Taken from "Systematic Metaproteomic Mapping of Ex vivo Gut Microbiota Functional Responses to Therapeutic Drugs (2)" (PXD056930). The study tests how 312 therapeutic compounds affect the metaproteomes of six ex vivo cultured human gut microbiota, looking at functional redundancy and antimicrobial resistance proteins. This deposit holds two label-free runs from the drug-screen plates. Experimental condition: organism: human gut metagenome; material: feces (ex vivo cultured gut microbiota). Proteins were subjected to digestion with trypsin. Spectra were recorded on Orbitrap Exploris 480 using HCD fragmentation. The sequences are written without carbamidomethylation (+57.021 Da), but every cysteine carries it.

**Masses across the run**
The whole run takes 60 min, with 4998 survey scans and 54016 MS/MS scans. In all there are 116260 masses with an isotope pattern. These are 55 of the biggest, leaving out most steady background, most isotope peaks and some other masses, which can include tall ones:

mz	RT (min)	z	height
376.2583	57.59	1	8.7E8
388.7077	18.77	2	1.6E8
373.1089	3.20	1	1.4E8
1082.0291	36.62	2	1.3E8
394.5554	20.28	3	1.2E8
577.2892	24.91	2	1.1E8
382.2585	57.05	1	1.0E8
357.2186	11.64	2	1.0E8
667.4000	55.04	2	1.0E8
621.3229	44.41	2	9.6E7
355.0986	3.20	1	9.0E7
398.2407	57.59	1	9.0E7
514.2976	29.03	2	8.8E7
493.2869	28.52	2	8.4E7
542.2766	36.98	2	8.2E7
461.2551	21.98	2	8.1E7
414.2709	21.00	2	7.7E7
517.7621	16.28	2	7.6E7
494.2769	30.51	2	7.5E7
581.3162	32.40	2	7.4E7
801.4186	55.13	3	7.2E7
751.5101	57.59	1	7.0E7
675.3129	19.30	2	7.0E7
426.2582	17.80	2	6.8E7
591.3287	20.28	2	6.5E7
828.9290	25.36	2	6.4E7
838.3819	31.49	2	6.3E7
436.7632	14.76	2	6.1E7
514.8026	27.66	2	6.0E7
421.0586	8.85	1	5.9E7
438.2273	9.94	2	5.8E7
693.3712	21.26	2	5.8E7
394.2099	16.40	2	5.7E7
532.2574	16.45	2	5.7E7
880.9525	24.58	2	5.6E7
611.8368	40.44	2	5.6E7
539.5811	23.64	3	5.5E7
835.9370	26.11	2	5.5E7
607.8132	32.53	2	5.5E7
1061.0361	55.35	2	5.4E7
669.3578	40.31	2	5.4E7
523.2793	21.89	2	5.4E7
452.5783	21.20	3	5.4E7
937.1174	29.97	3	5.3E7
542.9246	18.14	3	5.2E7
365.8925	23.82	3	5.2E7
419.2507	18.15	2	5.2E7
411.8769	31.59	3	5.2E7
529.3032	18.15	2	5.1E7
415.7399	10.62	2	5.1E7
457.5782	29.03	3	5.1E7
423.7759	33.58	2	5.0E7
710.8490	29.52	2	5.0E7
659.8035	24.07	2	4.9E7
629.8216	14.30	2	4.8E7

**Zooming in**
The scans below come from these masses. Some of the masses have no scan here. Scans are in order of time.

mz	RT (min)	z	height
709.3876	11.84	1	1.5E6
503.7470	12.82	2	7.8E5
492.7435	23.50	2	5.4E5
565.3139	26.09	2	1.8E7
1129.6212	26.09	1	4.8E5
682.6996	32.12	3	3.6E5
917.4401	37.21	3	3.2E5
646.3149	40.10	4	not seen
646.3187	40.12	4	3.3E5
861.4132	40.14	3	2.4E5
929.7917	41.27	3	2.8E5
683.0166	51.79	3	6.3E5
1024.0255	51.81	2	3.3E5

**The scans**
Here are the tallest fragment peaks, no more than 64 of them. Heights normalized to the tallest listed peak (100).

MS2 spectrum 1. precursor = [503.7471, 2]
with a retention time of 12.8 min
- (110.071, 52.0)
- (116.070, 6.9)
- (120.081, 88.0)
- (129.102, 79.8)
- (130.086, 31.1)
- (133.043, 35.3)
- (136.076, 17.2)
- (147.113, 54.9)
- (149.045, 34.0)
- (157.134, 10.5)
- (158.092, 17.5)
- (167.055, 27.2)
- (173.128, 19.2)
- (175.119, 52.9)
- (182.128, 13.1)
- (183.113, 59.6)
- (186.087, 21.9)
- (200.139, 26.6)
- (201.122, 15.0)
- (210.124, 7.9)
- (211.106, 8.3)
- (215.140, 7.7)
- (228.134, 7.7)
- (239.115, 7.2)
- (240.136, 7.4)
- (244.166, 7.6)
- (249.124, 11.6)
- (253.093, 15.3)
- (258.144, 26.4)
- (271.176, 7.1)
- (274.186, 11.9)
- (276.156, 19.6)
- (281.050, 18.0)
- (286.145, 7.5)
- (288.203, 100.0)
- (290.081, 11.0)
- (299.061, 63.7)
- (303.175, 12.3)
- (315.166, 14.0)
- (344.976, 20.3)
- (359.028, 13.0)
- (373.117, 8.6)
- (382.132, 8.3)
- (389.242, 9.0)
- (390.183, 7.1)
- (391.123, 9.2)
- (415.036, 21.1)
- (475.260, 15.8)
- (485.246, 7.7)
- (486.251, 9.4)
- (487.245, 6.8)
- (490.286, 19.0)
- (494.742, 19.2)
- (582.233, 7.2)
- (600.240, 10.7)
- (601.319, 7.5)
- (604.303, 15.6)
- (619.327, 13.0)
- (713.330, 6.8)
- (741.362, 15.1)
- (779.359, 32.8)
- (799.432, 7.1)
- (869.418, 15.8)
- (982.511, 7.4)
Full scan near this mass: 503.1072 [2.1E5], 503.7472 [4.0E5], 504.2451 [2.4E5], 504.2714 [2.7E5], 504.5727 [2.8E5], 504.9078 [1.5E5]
Fragment assignments:
| m/z | ion |
|---|---|
| 129.10 | y1-H2O |
| 147.11 | y1 |
| 133.04 | immonium C(cam) |
| 779.36 | y6 |
| 130.09 | y1-NH3 |
| 200.14 | a2 |
| 258.14 | y2-H2O |
| 276.16 | y2 |
| 494.74 | p-H2O^2 |
| 490.29 | y4 |
| 619.33 | y5 |
| 600.24 | b5-H2O |
| 389.24 | y3 |
| 211.11 | b2-NH3 |
| 210.12 | b2-H2O |
| 228.13 | b2 |
| 601.32 | y5-H2O |
| 390.18 | y6^2 |
| 713.33 | b6-H2O |
Best hit: QVCETLEK [firm]

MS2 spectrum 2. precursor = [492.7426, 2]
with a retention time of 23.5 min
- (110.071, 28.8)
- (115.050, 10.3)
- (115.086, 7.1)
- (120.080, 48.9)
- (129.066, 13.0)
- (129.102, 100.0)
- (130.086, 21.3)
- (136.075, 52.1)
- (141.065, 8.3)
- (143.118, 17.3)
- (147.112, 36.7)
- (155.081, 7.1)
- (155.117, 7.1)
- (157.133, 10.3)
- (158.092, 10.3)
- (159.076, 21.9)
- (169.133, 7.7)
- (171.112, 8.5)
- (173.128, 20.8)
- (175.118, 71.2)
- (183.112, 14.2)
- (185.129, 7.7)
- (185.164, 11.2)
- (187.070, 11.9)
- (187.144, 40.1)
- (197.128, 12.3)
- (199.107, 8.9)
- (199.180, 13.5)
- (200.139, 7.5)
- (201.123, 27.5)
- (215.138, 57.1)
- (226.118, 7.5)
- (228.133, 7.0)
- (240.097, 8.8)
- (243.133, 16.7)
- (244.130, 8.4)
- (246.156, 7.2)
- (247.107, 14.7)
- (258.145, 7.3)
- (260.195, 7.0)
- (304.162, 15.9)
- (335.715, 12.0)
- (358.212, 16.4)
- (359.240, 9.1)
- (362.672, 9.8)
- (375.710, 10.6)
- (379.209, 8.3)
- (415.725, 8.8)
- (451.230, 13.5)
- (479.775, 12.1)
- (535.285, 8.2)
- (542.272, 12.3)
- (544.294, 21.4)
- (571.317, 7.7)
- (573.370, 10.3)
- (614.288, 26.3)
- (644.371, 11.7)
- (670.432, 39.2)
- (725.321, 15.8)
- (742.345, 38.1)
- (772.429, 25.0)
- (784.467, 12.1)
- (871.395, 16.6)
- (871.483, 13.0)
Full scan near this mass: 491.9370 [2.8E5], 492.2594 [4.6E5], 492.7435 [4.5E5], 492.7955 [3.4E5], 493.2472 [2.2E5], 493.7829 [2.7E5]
Fragment assignments:
| m/z | ion |
|---|---|
| 175.12 | y1 |
| 215.14 | a2 |
| 136.08 | immonium Y |
| 120.08 | immonium F |
| 742.35 | y5 |
| 614.29 | y4 |
| 243.13 | b2 |
| 871.40 | y6 |
| 304.16 | y2 |
| 725.32 | y5-NH3 |
| 451.23 | y3 |
| 158.09 | y1-NH3 |
| 362.67 | y5-H2O^2 |
Best hit: LEQYFER [firm]

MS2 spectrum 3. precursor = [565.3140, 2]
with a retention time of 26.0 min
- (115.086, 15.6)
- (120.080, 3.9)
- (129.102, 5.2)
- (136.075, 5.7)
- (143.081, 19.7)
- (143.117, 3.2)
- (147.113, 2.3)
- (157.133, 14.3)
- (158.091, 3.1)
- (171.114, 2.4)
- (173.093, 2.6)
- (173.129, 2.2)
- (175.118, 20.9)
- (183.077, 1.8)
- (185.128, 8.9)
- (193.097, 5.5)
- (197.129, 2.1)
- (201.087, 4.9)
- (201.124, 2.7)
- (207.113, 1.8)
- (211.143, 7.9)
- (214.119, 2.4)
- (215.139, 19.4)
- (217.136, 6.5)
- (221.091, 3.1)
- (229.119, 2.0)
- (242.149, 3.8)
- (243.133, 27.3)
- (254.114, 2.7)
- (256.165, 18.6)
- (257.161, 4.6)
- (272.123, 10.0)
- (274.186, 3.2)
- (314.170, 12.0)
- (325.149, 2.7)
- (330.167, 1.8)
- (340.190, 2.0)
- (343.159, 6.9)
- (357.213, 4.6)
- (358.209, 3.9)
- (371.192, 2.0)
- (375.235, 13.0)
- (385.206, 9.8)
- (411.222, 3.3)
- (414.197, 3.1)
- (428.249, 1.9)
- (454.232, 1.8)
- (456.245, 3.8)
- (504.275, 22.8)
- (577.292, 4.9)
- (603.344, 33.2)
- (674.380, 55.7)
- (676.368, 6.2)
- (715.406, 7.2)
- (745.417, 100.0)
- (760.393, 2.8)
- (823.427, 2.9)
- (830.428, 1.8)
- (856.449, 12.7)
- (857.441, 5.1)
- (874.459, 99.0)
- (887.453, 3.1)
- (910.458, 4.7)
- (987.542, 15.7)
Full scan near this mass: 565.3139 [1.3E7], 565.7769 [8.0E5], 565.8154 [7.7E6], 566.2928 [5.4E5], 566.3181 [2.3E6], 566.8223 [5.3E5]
Fragment assignments:
| m/z | ion |
|---|---|
| 745.42 | y7 |
| 874.46 | y8 |
| 674.38 | y6 |
| 603.34 | y5 |
| 243.13 | int(IE) |
| 504.28 | y4 |
| 175.12 | y1 |
| 143.08 | b2 |
| 215.14 | int(IE-CO) |
| 256.17 | b3 |
| 987.54 | y9 |
| 115.09 | a2 |
| 157.13 | int(AI-CO) |
| 375.24 | y3 |
| 314.17 | int(AIE) |
| 272.12 | int(EAA) |
| 385.21 | b4 |
| 185.13 | int(AI) |
| 857.44 | y8-NH3 |
| 201.09 | int(EA) |
| 357.21 | a4 |
| 257.16 | y2-NH3 |
| 358.21 | y3-NH3 |
| 456.25 | b5 |
| 242.15 | int(AAV) |
| 274.19 | y2 |
| 143.12 | int(AV-CO) |
| 158.09 | y1-NH3 |
| 254.11 | int(EAA-H2O) |
| 201.12 | int(TV) |
| 173.09 | int(EA-CO) |
| 171.11 | int(AV) |
| 173.13 | int(TV-CO) |
| 371.19 | int(EAAV) |
| 229.12 | int(VE) |
| 428.25 | a5 |
| 330.17 | int(VET) |
| 183.08 | int(EA-H2O) |
Best hit: AAIEAAVETVR [firm]

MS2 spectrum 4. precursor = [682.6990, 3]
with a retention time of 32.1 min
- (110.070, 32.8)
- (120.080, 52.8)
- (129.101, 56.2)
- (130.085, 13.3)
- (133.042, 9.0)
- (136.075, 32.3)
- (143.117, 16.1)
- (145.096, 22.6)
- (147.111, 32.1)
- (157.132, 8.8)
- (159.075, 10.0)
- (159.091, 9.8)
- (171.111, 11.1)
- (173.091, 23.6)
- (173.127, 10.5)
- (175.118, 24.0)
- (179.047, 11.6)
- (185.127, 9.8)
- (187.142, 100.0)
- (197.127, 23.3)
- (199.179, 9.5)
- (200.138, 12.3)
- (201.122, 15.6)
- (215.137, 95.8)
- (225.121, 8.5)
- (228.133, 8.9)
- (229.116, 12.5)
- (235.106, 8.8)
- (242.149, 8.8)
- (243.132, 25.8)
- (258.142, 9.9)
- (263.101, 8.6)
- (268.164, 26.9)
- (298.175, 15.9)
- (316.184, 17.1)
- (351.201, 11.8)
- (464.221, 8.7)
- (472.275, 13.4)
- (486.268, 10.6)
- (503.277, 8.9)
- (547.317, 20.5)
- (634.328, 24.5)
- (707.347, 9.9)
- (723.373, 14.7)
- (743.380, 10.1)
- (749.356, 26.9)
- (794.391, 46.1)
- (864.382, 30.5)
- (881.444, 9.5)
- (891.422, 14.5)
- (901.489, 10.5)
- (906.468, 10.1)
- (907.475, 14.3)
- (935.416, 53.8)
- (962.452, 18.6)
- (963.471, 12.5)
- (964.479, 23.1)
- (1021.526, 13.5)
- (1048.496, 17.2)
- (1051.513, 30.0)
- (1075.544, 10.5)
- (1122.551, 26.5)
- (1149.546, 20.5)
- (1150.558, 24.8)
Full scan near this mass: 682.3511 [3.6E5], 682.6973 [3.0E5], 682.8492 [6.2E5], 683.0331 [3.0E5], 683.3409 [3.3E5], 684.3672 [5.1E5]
Fragment assignments:
| m/z | ion |
|---|---|
| 129.10 | y1-H2O |
| 110.07 | immonium H |
| 147.11 | y1 |
| 268.16 | b3-H2O |
| 173.09 | b2 |
| 145.10 | a2 |
| 962.45 | y8 |
| 891.42 | y7 |
| 130.09 | y1-NH3 |
| 486.27 | b9^2 |
| 1075.54 | y9 |
| 258.14 | y2-H2O |
| 133.04 | immonium C(cam) |
| 503.28 | y4 |
Best hit: ATLLQHHGLIACEVNLEK [good]

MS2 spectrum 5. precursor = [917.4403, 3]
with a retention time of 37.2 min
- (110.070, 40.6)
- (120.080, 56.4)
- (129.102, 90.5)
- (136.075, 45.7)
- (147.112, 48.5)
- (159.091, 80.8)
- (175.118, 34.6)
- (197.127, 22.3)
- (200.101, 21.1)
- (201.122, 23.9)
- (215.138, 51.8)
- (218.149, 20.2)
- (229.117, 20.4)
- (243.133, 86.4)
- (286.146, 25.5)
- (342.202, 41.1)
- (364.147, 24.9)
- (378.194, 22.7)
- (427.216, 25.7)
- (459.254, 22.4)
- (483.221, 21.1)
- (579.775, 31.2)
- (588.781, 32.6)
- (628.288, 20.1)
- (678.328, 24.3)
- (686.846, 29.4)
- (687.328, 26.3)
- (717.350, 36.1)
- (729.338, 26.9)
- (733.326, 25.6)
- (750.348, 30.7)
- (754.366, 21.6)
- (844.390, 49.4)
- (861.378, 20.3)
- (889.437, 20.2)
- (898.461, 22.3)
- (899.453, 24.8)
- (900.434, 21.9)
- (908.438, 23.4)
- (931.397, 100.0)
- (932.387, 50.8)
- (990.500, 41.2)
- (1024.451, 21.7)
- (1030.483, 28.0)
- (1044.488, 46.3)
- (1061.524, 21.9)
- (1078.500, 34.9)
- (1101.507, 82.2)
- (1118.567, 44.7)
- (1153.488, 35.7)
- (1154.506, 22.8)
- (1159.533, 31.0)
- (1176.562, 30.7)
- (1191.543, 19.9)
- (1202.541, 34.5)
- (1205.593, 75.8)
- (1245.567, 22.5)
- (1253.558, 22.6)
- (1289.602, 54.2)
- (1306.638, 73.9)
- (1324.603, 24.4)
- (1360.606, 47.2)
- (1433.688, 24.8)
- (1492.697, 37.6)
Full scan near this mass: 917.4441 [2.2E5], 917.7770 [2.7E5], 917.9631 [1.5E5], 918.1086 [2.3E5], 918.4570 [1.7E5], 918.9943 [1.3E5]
Fragment assignments:
| m/z | ion |
|---|---|
| 931.40 | y9 |
| 129.10 | y1-H2O |
| 1101.51 | y11 |
| 1289.60 | y13 |
| 147.11 | y1 |
| 1360.61 | y14 |
| 1044.49 | y10 |
| 136.08 | immonium Y |
| 110.07 | immonium H |
| 1202.54 | y12 |
| 588.78 | b11^2 |
| 579.78 | b11-H2O^2 |
| 1159.53 | b11-NH3 |
| 1176.56 | b11 |
| 750.35 | b7 |
| 686.85 | b13-H2O^2 |
| 729.34 | y7 |
| 687.33 | b13-NH3^2 |
| 427.22 | int(PTLD) |
| 733.33 | b7-NH3 |
| 378.19 | y4 |
| 1061.52 | b10 |
| 200.10 | b2 |
| 628.29 | y6 |
Best hit: QAQDGHLPTLDLTASTGISDTSYSGSK [firm]
Further peaks fit a co-eluting peptide: EIVWTSGATESDNLAIK [z=2] - b2 243.13, b3 342.20, y9 990.50, y11 1118.57, y12 1205.59, y13 1306.64

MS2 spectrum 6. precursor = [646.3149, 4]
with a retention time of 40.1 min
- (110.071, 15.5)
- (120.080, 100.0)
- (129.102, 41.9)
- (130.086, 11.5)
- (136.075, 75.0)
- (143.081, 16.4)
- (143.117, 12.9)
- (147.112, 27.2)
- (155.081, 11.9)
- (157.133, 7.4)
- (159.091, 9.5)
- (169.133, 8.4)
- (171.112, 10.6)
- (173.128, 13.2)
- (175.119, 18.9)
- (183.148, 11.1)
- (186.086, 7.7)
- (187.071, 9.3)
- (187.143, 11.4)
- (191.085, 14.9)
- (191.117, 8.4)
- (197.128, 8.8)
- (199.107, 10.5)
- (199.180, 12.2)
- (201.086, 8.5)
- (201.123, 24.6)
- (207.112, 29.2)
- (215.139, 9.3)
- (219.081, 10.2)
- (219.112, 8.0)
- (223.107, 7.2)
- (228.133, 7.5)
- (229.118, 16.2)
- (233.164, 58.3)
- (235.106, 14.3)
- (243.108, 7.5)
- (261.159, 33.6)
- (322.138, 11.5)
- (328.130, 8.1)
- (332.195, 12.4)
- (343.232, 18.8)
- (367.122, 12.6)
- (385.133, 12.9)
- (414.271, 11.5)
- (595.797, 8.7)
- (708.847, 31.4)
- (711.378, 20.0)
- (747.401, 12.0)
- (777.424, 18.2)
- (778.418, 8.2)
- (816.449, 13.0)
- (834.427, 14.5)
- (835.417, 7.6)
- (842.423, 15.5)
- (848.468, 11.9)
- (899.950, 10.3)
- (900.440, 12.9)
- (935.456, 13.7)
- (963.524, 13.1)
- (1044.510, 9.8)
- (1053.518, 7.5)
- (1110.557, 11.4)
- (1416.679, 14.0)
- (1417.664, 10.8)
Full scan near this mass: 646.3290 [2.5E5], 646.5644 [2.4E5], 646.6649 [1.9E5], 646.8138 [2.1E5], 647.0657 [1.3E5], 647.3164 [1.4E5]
Fragment assignments:
| m/z | ion |
|---|---|
| 120.08 | immonium F |
| 136.08 | immonium Y |
| 233.16 | a2 |
| 129.10 | y1-H2O |
| 261.16 | b2 |
| 708.85 | y12^2 |
| 207.11 | int(AY-CO) |
| 147.11 | y1 |
| 343.23 | y3 |
| 777.42 | y7 |
| 842.42 | y15^2 |
| 110.07 | immonium H |
| 191.09 | int(SM-CO) |
| 235.11 | int(AY) |
| 1416.68 | y12 |
| 935.46 | y17^2 |
| 332.20 | b3 |
| 155.08 | int(GP) |
| 414.27 | y4 |
| 130.09 | y1-NH3 |
| 322.14 | int(AYS) |
| 899.95 | y16^2 |
| 219.08 | int(SM) |
| 187.07 | int(AD) |
| 197.13 | int(PV) |
| 595.80 | y10^2 |
| 201.09 | int(EA) |
| 169.13 | int(PV-CO) |
| 191.12 | int(FA-CO) |
| 219.11 | int(FA) |
| 1053.52 | y9 |
Best hit: LFAYSMADGPLPEHFEPHEAPVK [firm]

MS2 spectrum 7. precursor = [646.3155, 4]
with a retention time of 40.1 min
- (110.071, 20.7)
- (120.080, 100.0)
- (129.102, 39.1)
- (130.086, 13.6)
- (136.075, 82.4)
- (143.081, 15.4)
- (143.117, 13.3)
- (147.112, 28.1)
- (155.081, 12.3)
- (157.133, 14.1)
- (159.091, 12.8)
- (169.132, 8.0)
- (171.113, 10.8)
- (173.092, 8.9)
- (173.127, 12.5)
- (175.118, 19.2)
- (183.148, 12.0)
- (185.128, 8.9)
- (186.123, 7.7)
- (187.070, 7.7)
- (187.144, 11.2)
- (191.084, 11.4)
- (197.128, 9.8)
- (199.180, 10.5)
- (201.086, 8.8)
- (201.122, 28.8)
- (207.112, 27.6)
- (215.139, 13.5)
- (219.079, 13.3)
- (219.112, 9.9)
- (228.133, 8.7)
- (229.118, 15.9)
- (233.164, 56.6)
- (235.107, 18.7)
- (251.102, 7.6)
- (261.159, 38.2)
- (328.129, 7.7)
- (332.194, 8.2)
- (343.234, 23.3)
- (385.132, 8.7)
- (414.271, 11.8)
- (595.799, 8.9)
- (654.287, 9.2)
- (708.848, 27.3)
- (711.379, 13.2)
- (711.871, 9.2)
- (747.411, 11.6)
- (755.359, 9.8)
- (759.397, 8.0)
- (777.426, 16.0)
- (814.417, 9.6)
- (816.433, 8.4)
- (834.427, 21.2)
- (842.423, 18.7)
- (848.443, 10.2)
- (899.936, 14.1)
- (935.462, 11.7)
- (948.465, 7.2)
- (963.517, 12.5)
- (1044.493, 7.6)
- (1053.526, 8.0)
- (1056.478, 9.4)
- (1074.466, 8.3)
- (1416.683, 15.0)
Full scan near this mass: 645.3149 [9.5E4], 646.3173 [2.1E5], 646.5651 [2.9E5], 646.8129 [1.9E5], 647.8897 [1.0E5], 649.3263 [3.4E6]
The same precursor as scan 6 and at about the same time. Shared peaks include that scan's y7, y9, y10^2, y12, y12^2, y15^2, y16^2 and y17^2.
Fragment assignments:
| m/z | ion |
|---|---|
| 120.08 | immonium F |
| 136.08 | immonium Y |
| 233.16 | a2 |
| 129.10 | y1-H2O |
| 261.16 | b2 |
| 147.11 | y1 |
| 207.11 | int(AY-CO) |
| 708.85 | y12^2 |
| 343.23 | y3 |
| 110.07 | immonium H |
| 842.42 | y15^2 |
| 235.11 | int(AY) |
| 777.43 | y7 |
| 1416.68 | y12 |
| 899.94 | y16^2 |
| 130.09 | y1-NH3 |
| 219.08 | int(SM) |
| 155.08 | int(GP) |
| 414.27 | y4 |
| 935.46 | y17^2 |
| 191.08 | int(SM-CO) |
| 219.11 | int(FA) |
| 197.13 | int(PV) |
| 595.80 | y10^2 |
| 173.09 | int(EA-CO) |
| 201.09 | int(EA) |
| 332.19 | b3 |
| 169.13 | int(PV-CO) |
| 1053.53 | y9 |
| 187.07 | int(AD) |
| 1044.49 | y19^2 |
| 251.10 | int(YS) |
Best hit: LFAYSMADGPLPEHFEPHEAPVK [firm]

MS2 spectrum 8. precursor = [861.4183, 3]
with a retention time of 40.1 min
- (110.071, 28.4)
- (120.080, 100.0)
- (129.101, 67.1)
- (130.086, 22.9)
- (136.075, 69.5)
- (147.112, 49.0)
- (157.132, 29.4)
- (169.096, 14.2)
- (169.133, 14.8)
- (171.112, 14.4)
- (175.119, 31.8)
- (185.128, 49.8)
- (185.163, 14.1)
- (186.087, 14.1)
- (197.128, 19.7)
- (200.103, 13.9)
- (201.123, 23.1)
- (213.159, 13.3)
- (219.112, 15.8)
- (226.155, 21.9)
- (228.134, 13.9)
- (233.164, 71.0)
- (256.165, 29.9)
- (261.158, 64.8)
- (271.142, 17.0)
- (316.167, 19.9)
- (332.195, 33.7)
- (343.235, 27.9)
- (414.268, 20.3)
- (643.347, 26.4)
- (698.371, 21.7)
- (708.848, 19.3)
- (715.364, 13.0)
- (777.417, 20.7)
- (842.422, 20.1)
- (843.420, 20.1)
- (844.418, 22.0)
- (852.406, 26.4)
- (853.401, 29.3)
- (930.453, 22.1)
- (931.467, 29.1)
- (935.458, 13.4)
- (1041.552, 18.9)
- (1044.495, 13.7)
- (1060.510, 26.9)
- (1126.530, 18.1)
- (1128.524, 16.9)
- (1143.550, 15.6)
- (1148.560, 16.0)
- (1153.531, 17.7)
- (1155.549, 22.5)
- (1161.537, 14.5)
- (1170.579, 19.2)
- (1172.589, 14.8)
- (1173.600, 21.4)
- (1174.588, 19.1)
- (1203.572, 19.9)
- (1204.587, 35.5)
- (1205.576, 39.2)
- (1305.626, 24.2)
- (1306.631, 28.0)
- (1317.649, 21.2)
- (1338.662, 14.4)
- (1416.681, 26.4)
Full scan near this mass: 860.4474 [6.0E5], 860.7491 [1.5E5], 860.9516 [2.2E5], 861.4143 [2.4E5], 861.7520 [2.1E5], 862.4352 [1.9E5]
The same neutral mass as scan 7, in a different charge state and at about the same time. Shared peaks include scan 7's y3, y4, y7, y12, y12^2, y15^2, y17^2 and y19^2.
Fragment assignments:
| m/z | ion |
|---|---|
| 120.08 | immonium F |
| 233.16 | a2 |
| 136.08 | immonium Y |
| 129.10 | y1-H2O |
| 261.16 | b2 |
| 147.11 | y1 |
| 332.20 | b3 |
| 110.07 | immonium H |
| 343.24 | y3 |
| 1416.68 | y12 |
| 130.09 | y1-NH3 |
| 1173.60 | y10-H2O isotope |
| 777.42 | y7 |
| 414.27 | y4 |
| 842.42 | y15^2 |
| 708.85 | y12^2 |
| 1172.59 | y10-H2O |
| 1161.54 | y21^2 |
| 1044.50 | y19^2 |
| 935.46 | y17^2 |
Best hit: LFAYSMADGPLPEHFEPHEAPVK [good]

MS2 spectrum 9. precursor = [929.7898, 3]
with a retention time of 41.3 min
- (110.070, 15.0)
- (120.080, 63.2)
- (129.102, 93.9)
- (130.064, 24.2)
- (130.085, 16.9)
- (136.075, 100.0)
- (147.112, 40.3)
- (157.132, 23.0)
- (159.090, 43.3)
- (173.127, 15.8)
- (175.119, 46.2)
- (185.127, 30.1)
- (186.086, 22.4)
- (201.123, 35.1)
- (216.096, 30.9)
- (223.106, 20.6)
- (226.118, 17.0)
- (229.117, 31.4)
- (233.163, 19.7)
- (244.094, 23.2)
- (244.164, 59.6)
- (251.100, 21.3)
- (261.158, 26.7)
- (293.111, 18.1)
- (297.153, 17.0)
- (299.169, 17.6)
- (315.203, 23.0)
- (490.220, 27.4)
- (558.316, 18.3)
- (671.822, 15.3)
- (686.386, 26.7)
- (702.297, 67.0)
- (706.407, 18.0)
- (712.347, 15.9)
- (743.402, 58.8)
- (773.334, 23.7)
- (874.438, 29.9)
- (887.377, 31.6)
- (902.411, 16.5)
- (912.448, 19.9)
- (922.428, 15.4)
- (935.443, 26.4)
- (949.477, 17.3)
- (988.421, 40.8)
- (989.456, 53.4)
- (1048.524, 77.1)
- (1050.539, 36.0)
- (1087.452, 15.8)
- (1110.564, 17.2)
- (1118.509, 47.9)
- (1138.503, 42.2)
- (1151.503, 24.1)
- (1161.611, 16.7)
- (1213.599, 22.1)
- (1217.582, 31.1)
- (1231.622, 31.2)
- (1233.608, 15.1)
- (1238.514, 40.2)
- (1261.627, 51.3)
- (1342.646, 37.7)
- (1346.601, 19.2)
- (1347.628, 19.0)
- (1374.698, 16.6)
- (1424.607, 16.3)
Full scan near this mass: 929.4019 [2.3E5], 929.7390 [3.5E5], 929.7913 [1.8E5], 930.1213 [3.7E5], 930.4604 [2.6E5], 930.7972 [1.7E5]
Fragment assignments:
| m/z | ion |
|---|---|
| 136.08 | immonium Y |
| 129.10 | y1-H2O |
| 244.16 | y2 |
| 743.40 | y9 |
| 989.46 | y11 |
| 1118.51 | y12 |
| 147.11 | y1 |
| 1342.65 | b12 |
| 1050.54 | b10 |
| 1217.58 | y13 |
| 874.44 | y10 |
| 686.39 | y8 |
| 315.20 | y3 |
| 186.09 | int(GGA) |
| 1213.60 | b11 |
| 1346.60 | y14 |
| 558.32 | y6 |
| 706.41 | b6 |
| 130.09 | y1-NH3 |
| 712.35 | b13-H2O^2 |
| 671.82 | b12^2 |
Best hit: KYTITVN(deam)GTAYEVEVEDMGGAAATAPK [good]

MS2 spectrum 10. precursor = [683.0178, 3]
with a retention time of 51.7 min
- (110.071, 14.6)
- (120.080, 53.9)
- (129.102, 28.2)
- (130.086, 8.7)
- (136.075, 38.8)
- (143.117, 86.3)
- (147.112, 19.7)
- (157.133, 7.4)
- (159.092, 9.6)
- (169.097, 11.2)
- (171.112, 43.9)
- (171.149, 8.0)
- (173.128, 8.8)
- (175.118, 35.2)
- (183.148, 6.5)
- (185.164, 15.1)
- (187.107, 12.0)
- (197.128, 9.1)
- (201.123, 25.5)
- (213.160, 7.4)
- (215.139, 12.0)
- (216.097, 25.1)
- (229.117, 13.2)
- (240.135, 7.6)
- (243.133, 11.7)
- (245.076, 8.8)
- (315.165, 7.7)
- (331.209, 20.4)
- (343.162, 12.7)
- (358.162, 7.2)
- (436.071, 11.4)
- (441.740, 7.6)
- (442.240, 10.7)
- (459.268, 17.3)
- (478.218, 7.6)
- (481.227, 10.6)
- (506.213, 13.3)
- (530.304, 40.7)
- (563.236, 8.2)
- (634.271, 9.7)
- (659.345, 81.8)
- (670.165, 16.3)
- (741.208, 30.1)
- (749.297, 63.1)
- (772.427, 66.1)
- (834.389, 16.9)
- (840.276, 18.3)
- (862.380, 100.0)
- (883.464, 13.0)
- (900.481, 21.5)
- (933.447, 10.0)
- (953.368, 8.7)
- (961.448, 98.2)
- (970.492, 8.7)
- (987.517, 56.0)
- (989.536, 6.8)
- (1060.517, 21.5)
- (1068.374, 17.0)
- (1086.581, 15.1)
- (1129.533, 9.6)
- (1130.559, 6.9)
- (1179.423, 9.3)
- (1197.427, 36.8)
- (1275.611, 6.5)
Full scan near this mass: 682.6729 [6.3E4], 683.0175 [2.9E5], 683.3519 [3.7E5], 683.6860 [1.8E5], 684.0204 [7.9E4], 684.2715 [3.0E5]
Fragment assignments:
| m/z | ion |
|---|---|
| 862.38 | b8 |
| 961.45 | b9 |
| 659.35 | y6 |
| 772.43 | y7 |
| 749.30 | b7 |
| 987.52 | y9 |
| 530.30 | y5 |
| 175.12 | y1 |
| 201.12 | int(DL-CO) |
| 216.10 | int(SQ) |
| 900.48 | y8 |
| 1060.52 | b10 |
| 331.21 | y3 |
| 459.27 | y4 |
| 834.39 | a8 |
| 185.16 | int(LV-CO) |
| 1086.58 | y10 |
| 110.07 | immonium H |
| 506.21 | b4 |
| 229.12 | int(DL) |
| 883.46 | y8-NH3 |
| 187.11 | int(VS) |
| 215.14 | int(LE-CO) |
| 243.13 | int(LE) |
| 169.10 | int(VS-H2O) |
| 442.24 | y4-NH3 |
| 481.23 | b9^2 |
| 933.45 | a9 |
| 634.27 | b6 |
| 1129.53 | b11-H2O |
| 159.09 | immonium W |
| 970.49 | y9-NH3 |
| 563.24 | b5 |
| 315.17 | int(VSQ) |
| 478.22 | a4 |
| 441.74 | y8-H2O^2 |
| 213.16 | int(LV) |
| 1275.61 | b12 |
Best hit: (pyro)-QWAHGADLVVSQLEAQGVR [firm]

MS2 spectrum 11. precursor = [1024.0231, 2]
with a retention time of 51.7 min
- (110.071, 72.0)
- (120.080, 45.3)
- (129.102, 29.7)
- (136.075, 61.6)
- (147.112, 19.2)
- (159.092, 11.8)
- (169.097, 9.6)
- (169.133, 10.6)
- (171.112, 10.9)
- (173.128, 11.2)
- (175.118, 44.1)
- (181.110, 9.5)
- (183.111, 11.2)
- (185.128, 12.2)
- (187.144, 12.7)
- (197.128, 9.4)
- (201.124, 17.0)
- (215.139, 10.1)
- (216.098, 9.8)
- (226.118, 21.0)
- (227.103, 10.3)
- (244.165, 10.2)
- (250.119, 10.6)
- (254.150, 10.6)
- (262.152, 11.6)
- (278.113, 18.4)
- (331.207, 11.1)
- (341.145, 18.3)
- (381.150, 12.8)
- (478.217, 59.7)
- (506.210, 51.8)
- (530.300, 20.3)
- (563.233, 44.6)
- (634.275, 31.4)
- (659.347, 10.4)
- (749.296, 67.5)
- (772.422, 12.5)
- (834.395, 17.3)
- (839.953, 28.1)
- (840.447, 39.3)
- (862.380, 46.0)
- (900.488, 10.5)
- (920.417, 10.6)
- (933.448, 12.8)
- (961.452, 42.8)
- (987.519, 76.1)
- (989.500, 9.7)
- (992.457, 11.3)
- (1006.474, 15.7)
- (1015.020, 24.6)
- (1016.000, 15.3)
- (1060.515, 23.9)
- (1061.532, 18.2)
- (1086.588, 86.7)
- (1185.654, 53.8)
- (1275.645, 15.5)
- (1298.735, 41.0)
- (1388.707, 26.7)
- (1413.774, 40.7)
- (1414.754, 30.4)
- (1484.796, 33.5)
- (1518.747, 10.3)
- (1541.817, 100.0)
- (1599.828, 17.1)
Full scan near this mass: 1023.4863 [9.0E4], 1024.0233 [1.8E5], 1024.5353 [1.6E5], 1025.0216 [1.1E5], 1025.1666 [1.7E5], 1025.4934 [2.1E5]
Same neutral mass as scan 10, at another charge and at about the same time. Shared peaks include that scan's y1, y3, y5, y6, y7, y8, y9 and y10.
Fragment assignments:
| m/z | ion |
|---|---|
| 1541.82 | y15 |
| 1086.59 | y10 |
| 987.52 | y9 |
| 110.07 | immonium H |
| 749.30 | b7 |
| 478.22 | a4 |
| 1185.65 | y11 |
| 506.21 | b4 |
| 862.38 | b8 |
| 563.23 | b5 |
| 175.12 | y1 |
| 961.45 | b9 |
| 1298.74 | y12 |
| 1413.77 | y13 |
| 1484.80 | y14 |
| 634.28 | b6 |
| 839.95 | y16^2 |
| 1388.71 | b13 |
| 1015.02 | p-H2O^2 |
| 1060.52 | b10 |
| 530.30 | y5 |
| 381.15 | int(HGAD) |
| 933.45 | a9 |
| 772.42 | y7 |
| 159.09 | immonium W |
| 331.21 | y3 |
| 900.49 | y8 |
| 659.35 | y6 |
| 216.10 | int(SQ) |
Best hit: (pyro)-QWAHGADLVVSQLEAQGVR [firm]

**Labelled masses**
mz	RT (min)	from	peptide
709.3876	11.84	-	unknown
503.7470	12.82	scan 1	QVCETLEK
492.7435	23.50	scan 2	LEQYFER
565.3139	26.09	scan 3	AAIEAAVETVR
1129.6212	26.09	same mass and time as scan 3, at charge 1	AAIEAAVETVR
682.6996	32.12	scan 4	ATLLQHHGLIACEVNLEK
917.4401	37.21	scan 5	QAQDGHLPTLDLTASTGISDTSYSGSK
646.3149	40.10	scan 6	LFAYSMADGPLPEHFEPHEAPVK
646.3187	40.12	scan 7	LFAYSMADGPLPEHFEPHEAPVK
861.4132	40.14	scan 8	LFAYSMADGPLPEHFEPHEAPVK
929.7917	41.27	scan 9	KYTITVN(deam)GTAYEVEVEDMGGAAATAPK
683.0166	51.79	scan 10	(pyro)-QWAHGADLVVSQLEAQGVR
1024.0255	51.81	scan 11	(pyro)-QWAHGADLVVSQLEAQGVR